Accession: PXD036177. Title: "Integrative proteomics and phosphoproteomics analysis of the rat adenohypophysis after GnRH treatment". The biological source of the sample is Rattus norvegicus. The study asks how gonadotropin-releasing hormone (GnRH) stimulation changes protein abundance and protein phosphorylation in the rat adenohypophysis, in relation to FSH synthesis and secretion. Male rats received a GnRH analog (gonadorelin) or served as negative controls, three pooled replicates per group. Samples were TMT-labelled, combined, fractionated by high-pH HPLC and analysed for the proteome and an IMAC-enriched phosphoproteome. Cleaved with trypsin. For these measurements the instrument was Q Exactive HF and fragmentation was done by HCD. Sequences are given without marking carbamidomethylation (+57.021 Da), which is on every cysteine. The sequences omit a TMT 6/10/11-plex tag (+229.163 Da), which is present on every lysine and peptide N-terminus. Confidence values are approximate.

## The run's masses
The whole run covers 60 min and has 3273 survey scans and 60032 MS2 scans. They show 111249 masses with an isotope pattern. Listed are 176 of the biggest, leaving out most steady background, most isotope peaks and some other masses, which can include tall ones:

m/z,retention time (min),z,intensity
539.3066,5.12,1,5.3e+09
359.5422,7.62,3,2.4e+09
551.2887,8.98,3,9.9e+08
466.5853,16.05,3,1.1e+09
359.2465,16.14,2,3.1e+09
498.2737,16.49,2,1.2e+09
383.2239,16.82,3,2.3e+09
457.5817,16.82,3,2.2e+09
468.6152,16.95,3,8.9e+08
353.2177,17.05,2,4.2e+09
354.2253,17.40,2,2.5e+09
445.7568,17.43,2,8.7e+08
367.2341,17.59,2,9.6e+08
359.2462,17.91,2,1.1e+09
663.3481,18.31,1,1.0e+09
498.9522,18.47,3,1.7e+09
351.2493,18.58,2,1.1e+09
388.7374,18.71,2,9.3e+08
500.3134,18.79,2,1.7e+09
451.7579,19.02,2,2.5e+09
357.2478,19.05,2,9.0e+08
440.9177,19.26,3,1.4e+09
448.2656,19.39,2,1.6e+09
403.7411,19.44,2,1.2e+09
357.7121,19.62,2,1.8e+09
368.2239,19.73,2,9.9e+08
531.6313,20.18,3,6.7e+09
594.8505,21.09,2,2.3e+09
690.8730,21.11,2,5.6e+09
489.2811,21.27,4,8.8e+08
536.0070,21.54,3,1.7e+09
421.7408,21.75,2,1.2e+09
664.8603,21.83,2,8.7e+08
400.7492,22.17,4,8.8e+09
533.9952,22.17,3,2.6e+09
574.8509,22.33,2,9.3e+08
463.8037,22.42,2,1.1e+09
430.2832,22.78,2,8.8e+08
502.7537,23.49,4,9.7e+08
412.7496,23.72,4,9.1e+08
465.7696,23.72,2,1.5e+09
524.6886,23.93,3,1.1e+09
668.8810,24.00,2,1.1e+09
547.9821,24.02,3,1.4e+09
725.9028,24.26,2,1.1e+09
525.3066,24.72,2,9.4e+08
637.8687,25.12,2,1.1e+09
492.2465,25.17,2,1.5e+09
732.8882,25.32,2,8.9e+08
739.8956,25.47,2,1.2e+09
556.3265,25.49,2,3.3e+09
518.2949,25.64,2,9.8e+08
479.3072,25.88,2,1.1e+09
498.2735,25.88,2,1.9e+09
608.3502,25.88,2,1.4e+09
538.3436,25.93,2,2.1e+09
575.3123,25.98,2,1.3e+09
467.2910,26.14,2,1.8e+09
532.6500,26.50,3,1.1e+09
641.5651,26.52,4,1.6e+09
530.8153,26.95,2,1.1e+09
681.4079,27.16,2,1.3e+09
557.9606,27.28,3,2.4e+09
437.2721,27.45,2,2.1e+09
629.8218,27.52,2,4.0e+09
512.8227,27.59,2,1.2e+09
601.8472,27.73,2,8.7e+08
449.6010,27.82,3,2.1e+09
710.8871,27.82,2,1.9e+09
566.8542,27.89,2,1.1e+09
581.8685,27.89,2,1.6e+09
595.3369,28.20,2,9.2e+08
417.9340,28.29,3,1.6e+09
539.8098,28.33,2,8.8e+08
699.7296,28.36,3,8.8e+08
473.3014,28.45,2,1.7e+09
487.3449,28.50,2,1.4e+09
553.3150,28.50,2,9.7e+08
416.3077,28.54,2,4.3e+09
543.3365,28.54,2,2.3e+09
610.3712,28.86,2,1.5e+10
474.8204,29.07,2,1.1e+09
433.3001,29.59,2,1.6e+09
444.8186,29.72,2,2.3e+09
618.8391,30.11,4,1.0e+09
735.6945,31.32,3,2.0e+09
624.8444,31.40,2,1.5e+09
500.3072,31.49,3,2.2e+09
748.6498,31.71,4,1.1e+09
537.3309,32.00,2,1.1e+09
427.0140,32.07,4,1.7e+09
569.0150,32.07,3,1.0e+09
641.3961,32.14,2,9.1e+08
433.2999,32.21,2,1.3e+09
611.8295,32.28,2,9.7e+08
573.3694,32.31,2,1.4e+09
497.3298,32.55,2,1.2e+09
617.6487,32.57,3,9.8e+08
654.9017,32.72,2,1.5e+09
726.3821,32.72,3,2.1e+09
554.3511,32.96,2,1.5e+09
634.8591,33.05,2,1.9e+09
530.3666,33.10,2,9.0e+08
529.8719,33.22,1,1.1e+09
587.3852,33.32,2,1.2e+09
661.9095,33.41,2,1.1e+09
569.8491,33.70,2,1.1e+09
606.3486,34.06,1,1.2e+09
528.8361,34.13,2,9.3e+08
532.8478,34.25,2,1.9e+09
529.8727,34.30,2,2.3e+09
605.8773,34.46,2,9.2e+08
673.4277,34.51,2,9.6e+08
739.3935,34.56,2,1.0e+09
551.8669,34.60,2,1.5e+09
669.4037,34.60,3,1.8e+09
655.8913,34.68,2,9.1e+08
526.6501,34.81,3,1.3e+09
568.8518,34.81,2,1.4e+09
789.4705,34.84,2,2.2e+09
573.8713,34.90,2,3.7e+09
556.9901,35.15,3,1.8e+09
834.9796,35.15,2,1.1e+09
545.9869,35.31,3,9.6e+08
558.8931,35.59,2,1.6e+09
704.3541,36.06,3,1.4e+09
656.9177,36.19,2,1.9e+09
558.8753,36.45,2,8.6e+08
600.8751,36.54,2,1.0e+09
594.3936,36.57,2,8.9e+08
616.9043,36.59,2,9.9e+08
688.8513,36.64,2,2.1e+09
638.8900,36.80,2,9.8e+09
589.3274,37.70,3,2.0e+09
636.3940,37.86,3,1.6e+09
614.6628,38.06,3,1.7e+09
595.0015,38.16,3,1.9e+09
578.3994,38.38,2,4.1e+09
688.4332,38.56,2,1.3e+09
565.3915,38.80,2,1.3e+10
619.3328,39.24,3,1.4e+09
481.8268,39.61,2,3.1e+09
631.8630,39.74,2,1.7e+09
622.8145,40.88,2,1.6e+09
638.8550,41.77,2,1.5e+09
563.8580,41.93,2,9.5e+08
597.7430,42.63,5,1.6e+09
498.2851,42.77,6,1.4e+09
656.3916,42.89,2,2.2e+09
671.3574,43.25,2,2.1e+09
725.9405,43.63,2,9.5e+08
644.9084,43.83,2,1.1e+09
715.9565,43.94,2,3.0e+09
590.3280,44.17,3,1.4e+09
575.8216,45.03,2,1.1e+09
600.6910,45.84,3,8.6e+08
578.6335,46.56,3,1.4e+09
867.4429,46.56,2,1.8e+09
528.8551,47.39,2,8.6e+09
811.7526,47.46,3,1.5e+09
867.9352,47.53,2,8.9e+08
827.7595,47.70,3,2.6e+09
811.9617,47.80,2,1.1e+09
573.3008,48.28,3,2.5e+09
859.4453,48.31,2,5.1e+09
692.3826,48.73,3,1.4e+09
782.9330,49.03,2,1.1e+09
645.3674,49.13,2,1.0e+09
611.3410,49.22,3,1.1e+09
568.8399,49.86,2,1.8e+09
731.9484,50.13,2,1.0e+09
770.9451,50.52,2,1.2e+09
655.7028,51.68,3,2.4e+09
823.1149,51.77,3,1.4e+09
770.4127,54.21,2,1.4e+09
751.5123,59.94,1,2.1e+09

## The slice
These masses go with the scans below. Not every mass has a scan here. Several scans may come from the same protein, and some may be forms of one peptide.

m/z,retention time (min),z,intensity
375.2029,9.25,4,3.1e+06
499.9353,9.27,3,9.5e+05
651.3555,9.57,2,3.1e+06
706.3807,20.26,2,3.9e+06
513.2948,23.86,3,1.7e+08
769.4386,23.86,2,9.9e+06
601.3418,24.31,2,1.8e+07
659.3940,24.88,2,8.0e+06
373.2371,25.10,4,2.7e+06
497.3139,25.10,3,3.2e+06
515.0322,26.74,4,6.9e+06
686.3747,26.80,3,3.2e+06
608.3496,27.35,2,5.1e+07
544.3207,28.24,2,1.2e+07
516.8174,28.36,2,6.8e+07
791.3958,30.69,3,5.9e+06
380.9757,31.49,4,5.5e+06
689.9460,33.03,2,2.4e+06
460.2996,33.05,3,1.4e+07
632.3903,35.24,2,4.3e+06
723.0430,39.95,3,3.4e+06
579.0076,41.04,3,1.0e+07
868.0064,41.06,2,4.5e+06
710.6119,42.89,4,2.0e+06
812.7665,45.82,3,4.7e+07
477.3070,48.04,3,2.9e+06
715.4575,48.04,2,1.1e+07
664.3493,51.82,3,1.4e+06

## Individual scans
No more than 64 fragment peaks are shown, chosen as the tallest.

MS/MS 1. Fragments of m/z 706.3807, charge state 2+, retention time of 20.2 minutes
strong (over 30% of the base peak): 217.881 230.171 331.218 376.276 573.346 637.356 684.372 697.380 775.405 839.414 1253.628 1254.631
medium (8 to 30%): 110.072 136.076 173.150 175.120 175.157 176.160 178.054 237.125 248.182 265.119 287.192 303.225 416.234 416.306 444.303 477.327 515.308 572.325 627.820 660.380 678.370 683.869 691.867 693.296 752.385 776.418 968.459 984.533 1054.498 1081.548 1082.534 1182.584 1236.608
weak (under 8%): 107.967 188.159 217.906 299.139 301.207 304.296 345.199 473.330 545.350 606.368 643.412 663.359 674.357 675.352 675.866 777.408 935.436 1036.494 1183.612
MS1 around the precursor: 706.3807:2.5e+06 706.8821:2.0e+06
Identified fragments:
y1 +K: 376.276
y2 +T: 477.327
y3 +C: 637.356
y4 +D: 752.385
y5 +S: 839.414
y6 +E: 968.459
y7 +L: 1081.548
b1 +T: 331.218
b2 +L: 444.303
b3 +E: 573.346
b4 +S: 660.380
b5 +D: 775.405
b6 +C: 935.436
b7 +T: 1036.494
a1: 303.225
a2: 416.306
a3: 545.350
parent-H2O++: 697.380
whole tag: 230.171
Plausible peptides:
  TLESDCTK (0.99)
Protein: Conserved oligomeric Golgi complex subunit 4 (Cog4, A6IZ72)

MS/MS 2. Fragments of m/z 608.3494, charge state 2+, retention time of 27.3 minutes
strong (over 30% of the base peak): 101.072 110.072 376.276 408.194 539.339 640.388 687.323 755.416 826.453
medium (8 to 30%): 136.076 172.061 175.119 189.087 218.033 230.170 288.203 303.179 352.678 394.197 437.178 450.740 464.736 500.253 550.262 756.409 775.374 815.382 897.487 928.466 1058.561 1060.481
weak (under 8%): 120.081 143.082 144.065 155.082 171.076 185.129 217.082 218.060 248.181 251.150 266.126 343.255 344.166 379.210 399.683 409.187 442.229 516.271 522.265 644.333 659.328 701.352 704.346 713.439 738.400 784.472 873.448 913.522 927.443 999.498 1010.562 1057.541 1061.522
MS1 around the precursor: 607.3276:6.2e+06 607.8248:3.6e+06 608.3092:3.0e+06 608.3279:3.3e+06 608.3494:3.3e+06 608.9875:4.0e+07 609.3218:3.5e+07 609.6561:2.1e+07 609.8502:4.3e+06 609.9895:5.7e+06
Identified fragments:
y1 +R: 175.119
y2 +Q: 303.179
y7: 873.448
b1 +L: 343.255
b4 +LQE: 713.439
b5 +A: 784.472
b6 +E: 913.522
immonium Q: 101.072
whole tag: 230.170
Plausible peptides:
  LLQEAEQR (0.90)
Protein: Conserved oligomeric Golgi complex subunit 4 (Cog4, A6IZ72)

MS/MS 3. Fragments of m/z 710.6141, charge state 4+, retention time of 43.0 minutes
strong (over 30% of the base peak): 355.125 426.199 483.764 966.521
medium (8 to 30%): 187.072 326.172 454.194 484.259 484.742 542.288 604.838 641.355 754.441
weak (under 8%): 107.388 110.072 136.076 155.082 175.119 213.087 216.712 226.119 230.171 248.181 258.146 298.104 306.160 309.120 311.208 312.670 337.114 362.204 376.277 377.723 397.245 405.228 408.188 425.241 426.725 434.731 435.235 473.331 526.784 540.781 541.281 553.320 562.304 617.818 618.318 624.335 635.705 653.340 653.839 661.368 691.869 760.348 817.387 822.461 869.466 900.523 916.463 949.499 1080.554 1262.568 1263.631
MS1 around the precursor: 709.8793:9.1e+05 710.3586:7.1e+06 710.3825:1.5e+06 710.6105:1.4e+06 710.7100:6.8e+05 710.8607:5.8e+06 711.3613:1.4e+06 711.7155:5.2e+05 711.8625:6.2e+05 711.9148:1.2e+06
Identified fragments:
y1 +R: 175.119
y6: 760.348
b9++: 553.320
b11++ +YN: 691.869
immonium H: 110.072
immonium Y: 136.076
whole tag: 230.171
Plausible peptides:
  LALPGHAESYNPPPEYLPTEEER picked at isotope +1 (0.35)
Protein: Ribosome biogenesis protein BOP1 (Bop1, Q562C2), if the peptide is right

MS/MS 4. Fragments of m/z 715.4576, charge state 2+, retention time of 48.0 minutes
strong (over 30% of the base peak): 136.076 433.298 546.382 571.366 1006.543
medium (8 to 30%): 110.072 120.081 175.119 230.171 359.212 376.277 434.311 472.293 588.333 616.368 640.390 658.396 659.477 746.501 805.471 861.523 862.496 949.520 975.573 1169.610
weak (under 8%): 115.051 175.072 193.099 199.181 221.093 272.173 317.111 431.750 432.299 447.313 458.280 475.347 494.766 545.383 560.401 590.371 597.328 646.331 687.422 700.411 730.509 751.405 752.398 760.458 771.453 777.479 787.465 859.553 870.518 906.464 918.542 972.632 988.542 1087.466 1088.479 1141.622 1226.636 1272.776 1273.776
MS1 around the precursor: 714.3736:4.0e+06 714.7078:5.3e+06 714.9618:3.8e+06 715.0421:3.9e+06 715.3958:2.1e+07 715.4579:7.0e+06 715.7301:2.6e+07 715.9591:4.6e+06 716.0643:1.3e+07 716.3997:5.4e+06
Identified fragments:
y1 +K: 376.277
y2 +A: 447.313
y3 +L: 560.401
y4 +V: 659.477
y5 +A: 730.509
y6 +E: 859.553
y7 +L: 972.632
b1 +E: 359.212
b2 +V: 458.280
b3 +L: 571.366
b4 +E: 700.411
b5 +A: 771.453
b6 +V: 870.518
whole tag: 230.171
Plausible peptides:
  EVLEAVLAK (0.99)
Protein: Fucose kinase (Fcsk, A0ABK0LNN2)

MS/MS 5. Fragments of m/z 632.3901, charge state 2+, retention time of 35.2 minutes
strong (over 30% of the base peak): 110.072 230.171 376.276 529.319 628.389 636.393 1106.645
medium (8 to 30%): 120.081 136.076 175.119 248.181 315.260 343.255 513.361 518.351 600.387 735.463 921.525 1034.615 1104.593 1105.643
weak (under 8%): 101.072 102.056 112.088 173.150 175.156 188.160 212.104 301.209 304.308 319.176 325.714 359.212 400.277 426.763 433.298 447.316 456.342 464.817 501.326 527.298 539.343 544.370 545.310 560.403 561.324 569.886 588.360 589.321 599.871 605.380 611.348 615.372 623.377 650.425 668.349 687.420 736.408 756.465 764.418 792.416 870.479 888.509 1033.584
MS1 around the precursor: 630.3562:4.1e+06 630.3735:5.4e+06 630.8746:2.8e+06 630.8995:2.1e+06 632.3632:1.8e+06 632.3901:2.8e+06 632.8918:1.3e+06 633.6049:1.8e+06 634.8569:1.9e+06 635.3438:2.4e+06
Identified fragments:
y1 +K: 376.276
y2 +Y: 539.343
y3 +P: 636.393
y4 +V: 735.463
y6 +GE: 921.525
b1 +L: 343.255
b2 +G: 400.277
b3 +E: 529.319
b4 +V: 628.389
b6 +PY: 888.509
a1: 315.260
a3: 501.326
immonium E: 102.056
immonium Y: 136.076
whole tag: 230.171
Plausible peptides:
  LGEVPYK (0.98)
Protein: XPC complex subunit, DNA damage recognition and repair factor (Xpc, D4A3D8)

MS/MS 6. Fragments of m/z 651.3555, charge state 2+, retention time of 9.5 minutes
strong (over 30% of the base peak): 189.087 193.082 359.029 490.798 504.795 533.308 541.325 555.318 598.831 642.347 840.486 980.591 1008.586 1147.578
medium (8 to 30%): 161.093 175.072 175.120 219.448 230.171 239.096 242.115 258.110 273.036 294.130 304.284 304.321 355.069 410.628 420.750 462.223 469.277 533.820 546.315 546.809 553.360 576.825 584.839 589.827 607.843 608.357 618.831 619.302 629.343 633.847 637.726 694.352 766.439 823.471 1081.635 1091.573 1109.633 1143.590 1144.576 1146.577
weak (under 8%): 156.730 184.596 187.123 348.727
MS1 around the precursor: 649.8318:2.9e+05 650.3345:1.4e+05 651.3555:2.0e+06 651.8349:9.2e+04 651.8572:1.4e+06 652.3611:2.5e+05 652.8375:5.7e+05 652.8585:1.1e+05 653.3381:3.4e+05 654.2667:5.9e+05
Identified fragments: no assignments
Plausible peptides: not identified

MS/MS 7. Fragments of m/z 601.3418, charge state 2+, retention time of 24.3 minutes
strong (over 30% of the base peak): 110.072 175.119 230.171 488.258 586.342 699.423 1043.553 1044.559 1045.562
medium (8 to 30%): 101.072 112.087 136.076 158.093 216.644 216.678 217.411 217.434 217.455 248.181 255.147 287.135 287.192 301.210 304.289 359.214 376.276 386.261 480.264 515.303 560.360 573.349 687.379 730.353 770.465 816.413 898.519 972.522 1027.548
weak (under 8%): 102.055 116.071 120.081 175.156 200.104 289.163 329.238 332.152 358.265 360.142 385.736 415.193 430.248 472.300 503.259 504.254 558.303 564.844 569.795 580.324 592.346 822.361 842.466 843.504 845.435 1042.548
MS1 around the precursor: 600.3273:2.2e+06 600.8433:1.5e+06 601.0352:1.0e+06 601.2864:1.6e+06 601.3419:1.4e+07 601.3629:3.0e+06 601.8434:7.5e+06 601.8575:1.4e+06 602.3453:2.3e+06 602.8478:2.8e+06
Identified fragments:
y1 +R: 175.119
y4 +AQE: 503.259
y6 +AL: 687.379
y7 +E: 816.413
b1 +G: 287.192
b2 +V: 386.261
b3 +E: 515.303
b4 +A: 586.342
b5 +L: 699.423
b6 +A: 770.465
b7 +Q: 898.519
y1-NH3: 158.093
y2-NH3: 287.135
y3-NH3: 415.193
a2: 358.265
immonium Q: 101.072
immonium E: 102.055
immonium R-NH3: 112.087
whole tag: 230.171
Plausible peptides:
  GVEALAQER (0.99)
Protein: Fucose kinase (Fcsk, A0ABK0LNN2)

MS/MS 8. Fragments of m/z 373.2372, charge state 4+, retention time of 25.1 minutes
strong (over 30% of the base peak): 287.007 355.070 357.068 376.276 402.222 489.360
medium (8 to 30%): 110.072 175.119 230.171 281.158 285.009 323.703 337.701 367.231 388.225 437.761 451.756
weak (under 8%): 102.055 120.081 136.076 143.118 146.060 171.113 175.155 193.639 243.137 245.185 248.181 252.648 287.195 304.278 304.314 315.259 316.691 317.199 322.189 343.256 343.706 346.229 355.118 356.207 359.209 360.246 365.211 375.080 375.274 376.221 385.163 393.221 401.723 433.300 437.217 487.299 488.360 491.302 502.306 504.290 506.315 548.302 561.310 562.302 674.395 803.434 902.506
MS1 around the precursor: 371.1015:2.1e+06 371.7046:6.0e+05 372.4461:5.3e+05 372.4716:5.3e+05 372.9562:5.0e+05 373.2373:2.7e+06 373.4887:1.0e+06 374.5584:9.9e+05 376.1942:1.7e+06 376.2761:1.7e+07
Identified fragments:
y1 +K: 376.276
y2 +I: 489.360
y2++: 245.185
b1 +H: 367.231
b2 +H: 504.290
b2++: 252.648
b3 +G: 561.310
b3++: 281.158
b4 +L: 674.395
b4++: 337.701
b5 +E: 803.434
b5++: 402.222
b6 +V: 902.506
b6++: 451.756
b5-H2O++: 393.221
internal GL-CO: 143.118
internal GL: 171.113
internal HGLE: 437.217
immonium E: 102.055
immonium H: 110.072
whole tag: 230.171
Plausible peptides:
  HHGLEVVIK (0.99)
Protein: Upstream stimulatory factor 1 (Usf1, Q5HZX6)

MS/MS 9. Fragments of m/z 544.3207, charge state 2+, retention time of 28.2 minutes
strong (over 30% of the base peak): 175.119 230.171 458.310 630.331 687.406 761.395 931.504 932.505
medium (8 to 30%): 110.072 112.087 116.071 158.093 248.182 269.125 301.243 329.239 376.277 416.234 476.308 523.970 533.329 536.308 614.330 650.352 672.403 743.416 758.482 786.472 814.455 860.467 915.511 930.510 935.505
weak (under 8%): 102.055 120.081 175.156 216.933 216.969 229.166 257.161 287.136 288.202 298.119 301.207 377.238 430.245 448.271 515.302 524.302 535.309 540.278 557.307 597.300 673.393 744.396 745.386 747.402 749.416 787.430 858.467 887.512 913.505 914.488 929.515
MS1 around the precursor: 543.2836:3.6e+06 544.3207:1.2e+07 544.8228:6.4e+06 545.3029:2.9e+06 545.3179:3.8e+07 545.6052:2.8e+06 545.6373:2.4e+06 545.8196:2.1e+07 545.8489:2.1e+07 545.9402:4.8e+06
Identified fragments:
y1 +R: 175.119
y4 +LAV: 458.310
y6 +VD: 672.403
y7 +D: 787.430
b1 +A: 301.207
b2 +D: 416.234
b3 +V: 515.302
b4 +D: 630.331
b5 +L: 743.416
b6 +A: 814.455
b7 +V: 913.505
y1-NH3: 158.093
y2-NH3: 257.161
parent-H2O++: 535.309
immonium R-NH3: 112.087
whole tag: 230.171
Plausible peptides:
  ADVDLAVR (0.99)
Protein: Aldehyde dehydrogenase X, mitochondrial (Aldh1b1, Q66HF8)
Another precursor seems to contribute: VFGPGVER, charge 2, m/z 545.32; its peaks: b2 476.308, b3 533.329, y5 557.307, y6 614.330, b5 687.406, y7 761.395, b6 786.472, b7 915.511

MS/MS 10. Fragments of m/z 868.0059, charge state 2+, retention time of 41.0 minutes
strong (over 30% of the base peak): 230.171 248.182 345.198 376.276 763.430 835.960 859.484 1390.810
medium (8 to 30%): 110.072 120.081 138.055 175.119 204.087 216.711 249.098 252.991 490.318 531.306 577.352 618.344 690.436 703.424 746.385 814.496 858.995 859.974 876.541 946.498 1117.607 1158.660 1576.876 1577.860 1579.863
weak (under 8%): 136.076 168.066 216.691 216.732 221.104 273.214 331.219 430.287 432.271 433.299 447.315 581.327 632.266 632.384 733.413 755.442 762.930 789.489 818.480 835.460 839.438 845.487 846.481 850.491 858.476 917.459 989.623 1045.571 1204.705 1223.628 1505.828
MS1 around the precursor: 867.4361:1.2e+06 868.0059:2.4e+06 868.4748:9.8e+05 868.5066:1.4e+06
Identified fragments:
y1 +K: 376.276
y2 +G: 433.299
y3 +G: 490.318
y4 +S: 577.352
y5 +L: 690.436
y6 +V: 789.489
y7 +S: 876.541
y8 +I: 989.623
y10 +SQ: 1204.705
y12 +SV: 1390.810
b1 +N(deam): 345.198
b3 +SV: 531.306
b5 +SQ: 746.385
b6 +I: 859.484
b7 +S: 946.498
b8 +V: 1045.571
b9 +L: 1158.660
parent-H2O++: 858.995
whole tag: 230.171
Plausible peptides:
  N(deam)SVSQISVLSGGK (0.99)
Protein: Actin-related protein 2/3 complex subunit 1B (Arpc1b, O88656)

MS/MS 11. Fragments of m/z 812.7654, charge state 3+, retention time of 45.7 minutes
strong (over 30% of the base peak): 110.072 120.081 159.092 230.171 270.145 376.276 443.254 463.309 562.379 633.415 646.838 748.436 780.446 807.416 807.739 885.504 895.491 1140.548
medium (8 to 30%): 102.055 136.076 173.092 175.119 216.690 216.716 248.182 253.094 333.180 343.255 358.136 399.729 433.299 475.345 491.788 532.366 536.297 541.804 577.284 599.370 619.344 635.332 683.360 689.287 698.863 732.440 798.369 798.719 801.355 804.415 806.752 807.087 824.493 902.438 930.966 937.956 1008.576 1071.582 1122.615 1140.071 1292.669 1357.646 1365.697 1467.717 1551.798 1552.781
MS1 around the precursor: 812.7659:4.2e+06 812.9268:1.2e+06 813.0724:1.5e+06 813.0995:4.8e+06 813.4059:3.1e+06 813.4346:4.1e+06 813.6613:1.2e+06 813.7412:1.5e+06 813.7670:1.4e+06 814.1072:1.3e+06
Identified fragments:
y1 +K: 376.276
y2 +S: 463.309
y3 +V: 562.379
y4 +A: 633.415
y5 +D: 748.436
y6 +H: 885.504
y6++: 443.254
y7 +W: 1071.582
y7++: 536.297
b3 +YNQ: 635.332
b5 +LF: 895.491
b6 +I: 1008.576
b7 +N: 1122.615
b9 +NE: 1365.697
b10 +W: 1551.798
b12++ +HD: 902.438
b13++ +A: 937.956
parent-H2O+++: 806.752
parent-NH3+++: 807.087
internal HD: 253.094
internal NNE: 358.136
immonium E: 102.055
immonium H: 110.072
immonium F: 120.081
immonium Y: 136.076
immonium W: 159.092
whole tag: 230.171
parent-NH3+++ isotope: 807.416
Plausible peptides:
  YNQLFINNEWHDAVSK (0.99)
Protein: Aldehyde dehydrogenase X, mitochondrial (Aldh1b1, Q66HF8)

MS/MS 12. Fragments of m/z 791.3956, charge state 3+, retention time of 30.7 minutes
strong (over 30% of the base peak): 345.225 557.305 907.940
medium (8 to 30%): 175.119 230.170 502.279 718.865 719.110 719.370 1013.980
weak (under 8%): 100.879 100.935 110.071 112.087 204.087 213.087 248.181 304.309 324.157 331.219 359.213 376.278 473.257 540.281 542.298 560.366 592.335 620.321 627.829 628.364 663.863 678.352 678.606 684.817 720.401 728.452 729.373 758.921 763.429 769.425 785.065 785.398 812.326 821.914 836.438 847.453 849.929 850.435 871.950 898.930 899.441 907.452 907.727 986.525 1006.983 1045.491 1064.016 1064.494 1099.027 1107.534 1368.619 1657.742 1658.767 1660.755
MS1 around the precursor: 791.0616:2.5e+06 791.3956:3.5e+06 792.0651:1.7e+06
Identified fragments:
y1 +R: 175.119
y3 +VA: 345.225
y5 +PD: 557.305
y13: 1368.619
y13++: 684.817
y19++: 1006.983
b1 +E: 359.213
b2 +N: 473.257
b3 +F: 620.321
b6 +VAG: 847.453
b7++ +R: 502.279
b10++ +PPE: 663.863
b11++ +M: 729.373
b13++ +GQ: 821.914
b14++ +G: 850.435
b15++ +D: 907.940
b17++ +PD: 1013.980
b19++ +VA: 1099.027
y5-NH3: 540.281
b7-NH3: 986.525
b8-NH3++: 542.298
b15-H2O++: 898.930
a1: 331.219
a3: 592.335
parent-H2O+++: 785.065
parent-NH3+++: 785.398
internal DP: 213.087
internal PPE: 324.157
immonium R-NH3: 112.087
whole tag: 230.170
Plausible peptides:
  ENFVAGRPPEMGQGDPDVAR picked at isotope +1 (0.99)
Protein: Fucose kinase (Fcsk, A0ABK0LNN2)

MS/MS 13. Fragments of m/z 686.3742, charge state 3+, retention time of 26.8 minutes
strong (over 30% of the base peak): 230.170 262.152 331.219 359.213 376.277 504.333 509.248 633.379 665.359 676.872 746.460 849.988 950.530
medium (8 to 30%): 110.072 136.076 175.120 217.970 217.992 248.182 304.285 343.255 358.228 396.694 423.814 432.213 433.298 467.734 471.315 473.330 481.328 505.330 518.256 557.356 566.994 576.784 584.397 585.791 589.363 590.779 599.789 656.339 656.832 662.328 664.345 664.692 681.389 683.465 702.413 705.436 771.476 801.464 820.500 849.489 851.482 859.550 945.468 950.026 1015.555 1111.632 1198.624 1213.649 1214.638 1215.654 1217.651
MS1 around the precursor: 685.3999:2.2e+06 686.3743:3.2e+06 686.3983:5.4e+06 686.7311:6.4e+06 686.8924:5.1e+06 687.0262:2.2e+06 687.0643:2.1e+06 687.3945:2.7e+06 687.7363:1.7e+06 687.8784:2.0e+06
Identified fragments:
y1 +K: 376.277
y2 +G: 433.298
y3 +A: 504.333
y4 +E: 633.379
y5 +L: 746.460
y6 +I: 859.550
b5++: 396.694
b6++ +A: 432.213
b7++ +A: 467.734
b8++ +T: 518.256
b9++ +Y: 599.789
b2-H2O: 509.248
b9-H2O++: 590.779
immonium H: 110.072
immonium Y: 136.076
whole tag: 230.170
Plausible peptides:
  HCHGAAATYILEAGK (0.99)
Protein: COMM domain-containing protein 3 (Commd3, Q6P9U3)
Another precursor seems to contribute: QLIVANAGDSR, charge 2, m/z 686.89; its peaks: y1 175.120, y2 262.152, b2 471.315, b3 584.397, b4 683.465, y10 1015.555, b9 1111.632

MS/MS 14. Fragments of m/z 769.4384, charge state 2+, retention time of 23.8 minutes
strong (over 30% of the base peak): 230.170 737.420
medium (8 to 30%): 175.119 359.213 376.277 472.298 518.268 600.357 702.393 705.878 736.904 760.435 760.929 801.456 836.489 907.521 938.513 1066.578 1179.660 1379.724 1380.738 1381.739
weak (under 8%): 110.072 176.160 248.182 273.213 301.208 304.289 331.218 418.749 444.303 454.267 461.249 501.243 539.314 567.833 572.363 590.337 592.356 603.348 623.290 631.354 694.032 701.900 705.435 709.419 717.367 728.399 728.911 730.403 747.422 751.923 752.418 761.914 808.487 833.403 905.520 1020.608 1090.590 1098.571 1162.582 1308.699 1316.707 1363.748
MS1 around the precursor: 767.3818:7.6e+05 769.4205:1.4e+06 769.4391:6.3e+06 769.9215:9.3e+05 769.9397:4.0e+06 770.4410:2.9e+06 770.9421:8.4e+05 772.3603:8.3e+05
Identified fragments:
y1 +R: 175.119
y5: 461.249
y6 +G: 518.268
y7 +L: 631.354
y8 +A: 702.393
y9 +V: 801.456
y10 +H: 938.513
y11 +Q: 1066.578
y12 +L: 1179.660
y12++: 590.337
b1 +E: 359.213
b2 +L: 472.298
b3 +Q: 600.357
b4 +H: 737.420
b5 +V: 836.489
b6 +A: 907.521
b6++: 454.267
b7 +L: 1020.608
b8++ +G: 539.314
b9++ +G: 567.833
b10++ +A: 603.348
b12 +GT: 1363.748
y6-NH3: 501.243
a1: 331.218
a2: 444.303
a3: 572.363
a4: 709.419
a5: 808.487
parent-H2O++: 760.435
parent-NH3++: 760.929
immonium H: 110.072
whole tag: 230.170
Plausible peptides:
  ELQHVALGGAGTR (0.99)
Protein: Secretory carrier-associated membrane protein (Scamp3, E9PTW1)

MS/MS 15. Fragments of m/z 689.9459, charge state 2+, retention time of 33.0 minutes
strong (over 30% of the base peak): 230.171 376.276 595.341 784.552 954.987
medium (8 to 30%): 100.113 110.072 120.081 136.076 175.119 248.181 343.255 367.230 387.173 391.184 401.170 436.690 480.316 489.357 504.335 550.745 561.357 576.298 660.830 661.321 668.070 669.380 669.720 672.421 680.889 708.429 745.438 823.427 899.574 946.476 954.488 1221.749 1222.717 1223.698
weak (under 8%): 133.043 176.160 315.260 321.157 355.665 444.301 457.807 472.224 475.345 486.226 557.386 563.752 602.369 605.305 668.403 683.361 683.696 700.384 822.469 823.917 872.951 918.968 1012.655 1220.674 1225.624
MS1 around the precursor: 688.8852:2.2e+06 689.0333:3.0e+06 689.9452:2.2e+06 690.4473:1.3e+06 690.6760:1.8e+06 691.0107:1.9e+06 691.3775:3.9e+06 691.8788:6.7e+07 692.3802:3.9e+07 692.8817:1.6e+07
Identified fragments:
y1 +K: 376.276
y2 +L: 489.357
y5 +PVV: 784.552
y6 +D: 899.574
y7 +I: 1012.655
b1 +H: 367.230
b2 +I: 480.316
b3 +D: 595.341
immonium H: 110.072
whole tag: 230.171
Plausible peptides:
  HIDPVVLK (0.99)
Protein: COMM domain-containing protein 3 (Commd3, Q6P9U3)

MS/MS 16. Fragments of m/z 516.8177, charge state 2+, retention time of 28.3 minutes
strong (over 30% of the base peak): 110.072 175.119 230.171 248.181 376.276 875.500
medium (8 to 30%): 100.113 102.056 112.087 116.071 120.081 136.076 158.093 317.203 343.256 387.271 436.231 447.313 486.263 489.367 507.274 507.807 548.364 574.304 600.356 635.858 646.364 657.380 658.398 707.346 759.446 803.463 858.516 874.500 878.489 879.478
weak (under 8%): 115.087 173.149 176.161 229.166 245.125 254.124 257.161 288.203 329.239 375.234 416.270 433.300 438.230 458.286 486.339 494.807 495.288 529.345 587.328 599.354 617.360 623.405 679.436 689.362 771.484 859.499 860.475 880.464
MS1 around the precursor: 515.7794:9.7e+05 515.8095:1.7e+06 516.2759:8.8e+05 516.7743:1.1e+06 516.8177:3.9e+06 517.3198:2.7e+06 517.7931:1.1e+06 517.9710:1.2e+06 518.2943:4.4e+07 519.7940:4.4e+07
Identified fragments:
y1 +R: 175.119
y3 +LS: 375.234
y5 +IE: 617.360
b1 +S: 317.203
b2 +V: 416.270
b4 +IE: 658.398
b5 +L: 771.484
b6 +S: 858.516
y1-NH3: 158.093
y2-NH3: 245.125
y4-H2O: 486.263
y5-H2O: 599.354
parent-H2O++: 507.807
immonium E: 102.056
immonium R-NH3: 112.087
whole tag: 230.171
Plausible peptides:
  SVIELSR (0.70)
  SVIEISR (0.25)
The sequence fits with Ile and with Leu.
Protein: Conserved oligomeric Golgi complex subunit 4 (Cog4, A6IZ72)

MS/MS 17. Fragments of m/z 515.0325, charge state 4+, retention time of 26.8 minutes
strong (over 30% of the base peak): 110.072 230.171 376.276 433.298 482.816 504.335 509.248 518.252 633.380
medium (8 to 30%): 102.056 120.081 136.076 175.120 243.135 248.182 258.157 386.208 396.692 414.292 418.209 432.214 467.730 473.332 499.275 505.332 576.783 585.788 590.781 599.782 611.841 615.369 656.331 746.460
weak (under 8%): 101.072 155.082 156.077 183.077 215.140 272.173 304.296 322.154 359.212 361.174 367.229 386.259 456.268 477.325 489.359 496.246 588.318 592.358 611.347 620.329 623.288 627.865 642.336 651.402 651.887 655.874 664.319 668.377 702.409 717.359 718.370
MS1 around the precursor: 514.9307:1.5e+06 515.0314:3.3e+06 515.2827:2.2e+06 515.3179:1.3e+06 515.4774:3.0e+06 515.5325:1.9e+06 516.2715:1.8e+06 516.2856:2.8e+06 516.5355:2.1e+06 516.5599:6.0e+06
Same neutral mass as scan 13, at another charge and at about the same time. The peaks in common include scan 13's b7++, b8++, b9++, y1, y2, y3, y4 and y5.
Identified fragments:
y1 +K: 376.276
y2 +G: 433.298
y3 +A: 504.335
y4 +E: 633.380
y5 +L: 746.460
b1 +H: 367.229
b3 +CH: 664.319
b4++ +G: 361.174
b5++ +A: 396.692
b6++ +A: 432.214
b7++ +A: 467.730
b8++ +T: 518.252
b9++ +Y: 599.782
b10++ +I: 656.331
y4-H2O: 615.369
b2-H2O: 509.248
b9-H2O++: 590.781
internal LE-CO: 215.140
internal LE: 243.135
immonium E: 102.056
immonium H: 110.072
immonium Y: 136.076
whole tag: 230.171
Plausible peptides:
  HCHGAAATYILEAGK (0.99)
Protein: COMM domain-containing protein 3 (Commd3, Q6P9U3)

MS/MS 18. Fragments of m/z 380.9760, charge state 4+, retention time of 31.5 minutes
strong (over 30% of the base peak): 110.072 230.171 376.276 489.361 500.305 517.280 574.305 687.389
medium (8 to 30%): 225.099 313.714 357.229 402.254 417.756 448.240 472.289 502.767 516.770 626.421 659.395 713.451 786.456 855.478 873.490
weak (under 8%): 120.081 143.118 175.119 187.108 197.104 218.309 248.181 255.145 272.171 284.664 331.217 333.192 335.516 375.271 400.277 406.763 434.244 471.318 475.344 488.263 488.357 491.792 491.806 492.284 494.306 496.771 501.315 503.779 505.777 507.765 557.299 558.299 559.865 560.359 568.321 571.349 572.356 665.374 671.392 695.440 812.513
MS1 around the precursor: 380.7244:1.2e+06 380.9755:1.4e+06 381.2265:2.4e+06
Identified fragments: no assignments
Plausible peptides: unassigned

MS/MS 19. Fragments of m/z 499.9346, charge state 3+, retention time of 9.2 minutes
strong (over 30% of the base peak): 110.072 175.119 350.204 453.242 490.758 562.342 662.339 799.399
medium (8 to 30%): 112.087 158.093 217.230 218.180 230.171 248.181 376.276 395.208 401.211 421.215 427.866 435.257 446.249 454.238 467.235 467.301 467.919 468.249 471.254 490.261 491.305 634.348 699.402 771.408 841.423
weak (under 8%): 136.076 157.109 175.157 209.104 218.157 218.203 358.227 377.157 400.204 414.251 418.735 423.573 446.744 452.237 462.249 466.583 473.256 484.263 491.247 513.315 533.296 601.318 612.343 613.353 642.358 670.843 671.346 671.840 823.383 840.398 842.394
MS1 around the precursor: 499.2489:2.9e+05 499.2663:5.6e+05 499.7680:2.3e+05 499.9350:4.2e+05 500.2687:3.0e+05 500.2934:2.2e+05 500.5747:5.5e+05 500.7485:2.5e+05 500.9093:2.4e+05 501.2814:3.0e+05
Identified fragments:
y1 +K: 376.276
y2 +D: 491.305
y3 +A: 562.342
y4 +H: 699.402
y4++: 350.204
y5++ +H: 418.735
b3 +ATM: 533.296
b4 +E: 662.339
b5 +H: 799.399
b5++: 400.204
a4: 634.348
a5: 771.408
immonium H: 110.072
whole tag: 230.171
Plausible peptides:
  ATMEHHADK (0.99)
Protein: [Pyruvate dehydrogenase (acetyl-transferring)] kinase isozyme 1, mitochondrial (Pdk1, Q63065)

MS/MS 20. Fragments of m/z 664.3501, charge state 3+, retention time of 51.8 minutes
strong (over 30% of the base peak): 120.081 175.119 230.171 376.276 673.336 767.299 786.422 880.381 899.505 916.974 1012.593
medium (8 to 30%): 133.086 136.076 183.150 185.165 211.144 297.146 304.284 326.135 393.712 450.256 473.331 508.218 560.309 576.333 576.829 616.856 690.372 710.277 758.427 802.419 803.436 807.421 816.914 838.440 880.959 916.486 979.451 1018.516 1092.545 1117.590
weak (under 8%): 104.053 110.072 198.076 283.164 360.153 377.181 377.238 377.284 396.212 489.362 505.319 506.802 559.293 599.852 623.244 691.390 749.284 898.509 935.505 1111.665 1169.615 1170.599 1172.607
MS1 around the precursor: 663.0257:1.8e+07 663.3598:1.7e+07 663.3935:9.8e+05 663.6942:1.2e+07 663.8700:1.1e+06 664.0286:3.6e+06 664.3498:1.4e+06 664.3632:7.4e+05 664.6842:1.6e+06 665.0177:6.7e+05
Identified fragments:
y1 +R: 175.119
y3 +SD: 377.181
y4 +M: 508.218
y5 +D: 623.244
y6 +S: 710.277
y7 +G: 767.299
y8 +L: 880.381
y9 +V: 979.451
y10 +L: 1092.545
b3 +AEE: 559.293
b4 +N: 673.336
b5 +L: 786.422
b6 +L: 899.505
b7 +L: 1012.593
b8 +V: 1111.665
y3-NH3: 360.153
y7-H2O: 749.284
a5: 758.427
immonium M: 104.053
whole tag: 230.171
Plausible peptides:
  AEENLLLVLGSDMSDR (0.99)
Protein: Conserved oligomeric Golgi complex subunit 4 (Cog4, A6IZ72)

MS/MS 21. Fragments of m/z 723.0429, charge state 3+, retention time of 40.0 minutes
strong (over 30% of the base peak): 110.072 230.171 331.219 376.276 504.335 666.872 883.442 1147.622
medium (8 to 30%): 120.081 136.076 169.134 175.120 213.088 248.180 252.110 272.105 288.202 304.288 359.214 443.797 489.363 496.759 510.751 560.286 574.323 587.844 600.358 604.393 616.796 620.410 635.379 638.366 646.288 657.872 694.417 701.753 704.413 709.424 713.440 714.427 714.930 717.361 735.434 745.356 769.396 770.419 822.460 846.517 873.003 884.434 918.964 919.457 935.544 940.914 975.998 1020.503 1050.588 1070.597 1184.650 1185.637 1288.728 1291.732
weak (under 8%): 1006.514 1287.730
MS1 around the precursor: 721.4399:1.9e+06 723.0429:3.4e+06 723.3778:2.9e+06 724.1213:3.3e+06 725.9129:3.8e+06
Identified fragments:
y1 +K: 376.276
y2 +L: 489.363
y3 +M: 620.410
y4 +D: 735.434
y5 +S: 822.460
y6 +L: 935.544
y7 +D: 1050.588
y8 +P: 1147.622
y8++: 574.323
y14++: 918.964
b1 +T: 331.219
b5: 769.396
b6 +N: 883.442
b7 +H: 1020.503
b7++: 510.751
b9++ +PD: 616.796
y4-H2O++: 359.214
parent-NH3+++: 717.361
internal PD: 213.088
internal NH: 252.110
immonium H: 110.072
whole tag: 230.171
Plausible peptides:
  TPPEDNHPDLSDMLK (0.99)
Protein: Hexosyltransferase (B3gnt2, A6JQ57)
Another precursor seems to contribute: EQIIELDK, charge 2, m/z 723.43; its peaks: b3 600.358, y3 604.393, b4 713.440, y5 846.517, b7 1070.597

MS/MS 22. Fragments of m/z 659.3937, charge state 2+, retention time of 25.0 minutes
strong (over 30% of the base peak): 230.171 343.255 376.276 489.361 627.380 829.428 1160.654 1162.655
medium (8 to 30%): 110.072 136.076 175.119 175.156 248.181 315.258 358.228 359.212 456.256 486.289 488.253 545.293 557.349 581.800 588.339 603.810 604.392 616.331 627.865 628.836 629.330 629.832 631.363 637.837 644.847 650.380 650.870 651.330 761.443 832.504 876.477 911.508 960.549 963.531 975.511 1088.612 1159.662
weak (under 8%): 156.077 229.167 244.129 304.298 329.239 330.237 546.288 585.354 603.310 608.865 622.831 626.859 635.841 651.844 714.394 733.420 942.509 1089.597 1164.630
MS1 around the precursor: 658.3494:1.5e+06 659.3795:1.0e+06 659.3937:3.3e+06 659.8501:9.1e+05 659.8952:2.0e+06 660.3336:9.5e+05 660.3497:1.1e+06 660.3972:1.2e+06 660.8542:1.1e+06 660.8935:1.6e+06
Identified fragments:
y1 +K: 376.276
y2 +L: 489.361
y3 +D: 604.392
y4 +E: 733.420
y5 +V: 832.504
y6 +Q: 960.549
b1 +Q: 358.228
b2 +Q: 486.289
b3 +V: 585.354
b4 +E: 714.394
b5 +D: 829.428
b6 +L: 942.509
a1: 330.237
parent-H2O++: 650.380
parent-NH3++: 650.870
whole tag: 230.171
Plausible peptides:
  QQVEDLK (0.99)
Protein: Upstream stimulatory factor 1 (Usf1, Q5HZX6)

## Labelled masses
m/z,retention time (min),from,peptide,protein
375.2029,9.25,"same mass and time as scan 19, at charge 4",ATMEHHADK,Pdk1
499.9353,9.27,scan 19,ATMEHHADK,Pdk1
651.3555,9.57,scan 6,unknown,-
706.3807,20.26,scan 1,TLESDCTK,Cog4
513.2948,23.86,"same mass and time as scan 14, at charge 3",ELQHVALGGAGTR,Scamp3
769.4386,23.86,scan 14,ELQHVALGGAGTR,Scamp3
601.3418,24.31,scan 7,GVEALAQER,Fcsk
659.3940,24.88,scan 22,QQVEDLK,Usf1
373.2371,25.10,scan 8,HHGLEVVIK,Usf1
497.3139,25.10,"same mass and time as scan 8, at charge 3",HHGLEVVIK,Usf1
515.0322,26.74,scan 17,HCHGAAATYILEAGK,Commd3
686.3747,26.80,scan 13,HCHGAAATYILEAGK,Commd3
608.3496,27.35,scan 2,LLQEAEQR,Cog4
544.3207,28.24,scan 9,ADVDLAVR,Aldh1b1
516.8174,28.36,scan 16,SVIELSR (I or L uncertain),Cog4
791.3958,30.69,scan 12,ENFVAGRPPEMGQGDPDVAR picked at isotope +1,Fcsk
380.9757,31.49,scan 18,unknown,-
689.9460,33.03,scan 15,HIDPVVLK,Commd3
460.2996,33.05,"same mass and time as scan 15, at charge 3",HIDPVVLK,Commd3
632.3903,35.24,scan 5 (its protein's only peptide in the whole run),LGEVPYK,Xpc (rests on one peptide)
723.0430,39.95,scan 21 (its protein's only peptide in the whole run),TPPEDNHPDLSDMLK,B3gnt2 (rests on one peptide)
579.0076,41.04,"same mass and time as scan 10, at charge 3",N(deam)SVSQISVLSGGK,Arpc1b
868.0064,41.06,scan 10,N(deam)SVSQISVLSGGK,Arpc1b
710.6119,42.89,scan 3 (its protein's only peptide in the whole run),LALPGHAESYNPPPEYLPTEEER picked at isotope +1 (only a guess),"Bop1, if the peptide is right (rests on one peptide)"
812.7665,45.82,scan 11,YNQLFINNEWHDAVSK,Aldh1b1
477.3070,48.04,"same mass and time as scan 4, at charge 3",EVLEAVLAK,Fcsk
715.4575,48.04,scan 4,EVLEAVLAK,Fcsk
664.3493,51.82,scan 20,AEENLLLVLGSDMSDR,Cog4

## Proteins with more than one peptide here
- Scans 1, 2, 16 and 20: 4 peptides of Conserved oligomeric Golgi complex subunit 4 (Cog4, A6IZ72). These scans cover residues 167-173, 187-194, 247-262 and 564-571 of its 785 residues.
- Scans 4, 7 and 12: 3 peptides of Fucose kinase (Fcsk, A0ABK0LNN2). These scans cover residues 328-347, 698-706 and 1090-1098 of its 1139 residues.
- Scans 8 and 22: 2 peptides of Upstream stimulatory factor 1 (Usf1, Q5HZX6). These scans cover residues 280-286 and 298-306 of its 310 residues.
- Scans 9 and 11: 2 peptides of Aldehyde dehydrogenase X, mitochondrial (Aldh1b1, Q66HF8). These scans cover residues 38-53 and 76-83 of its 519 residues.
- Scans 13, 15 and 17: 2 peptides of COMM domain-containing protein 3 (Commd3, Q6P9U3). These scans cover residues 53-75 of its 195 residues.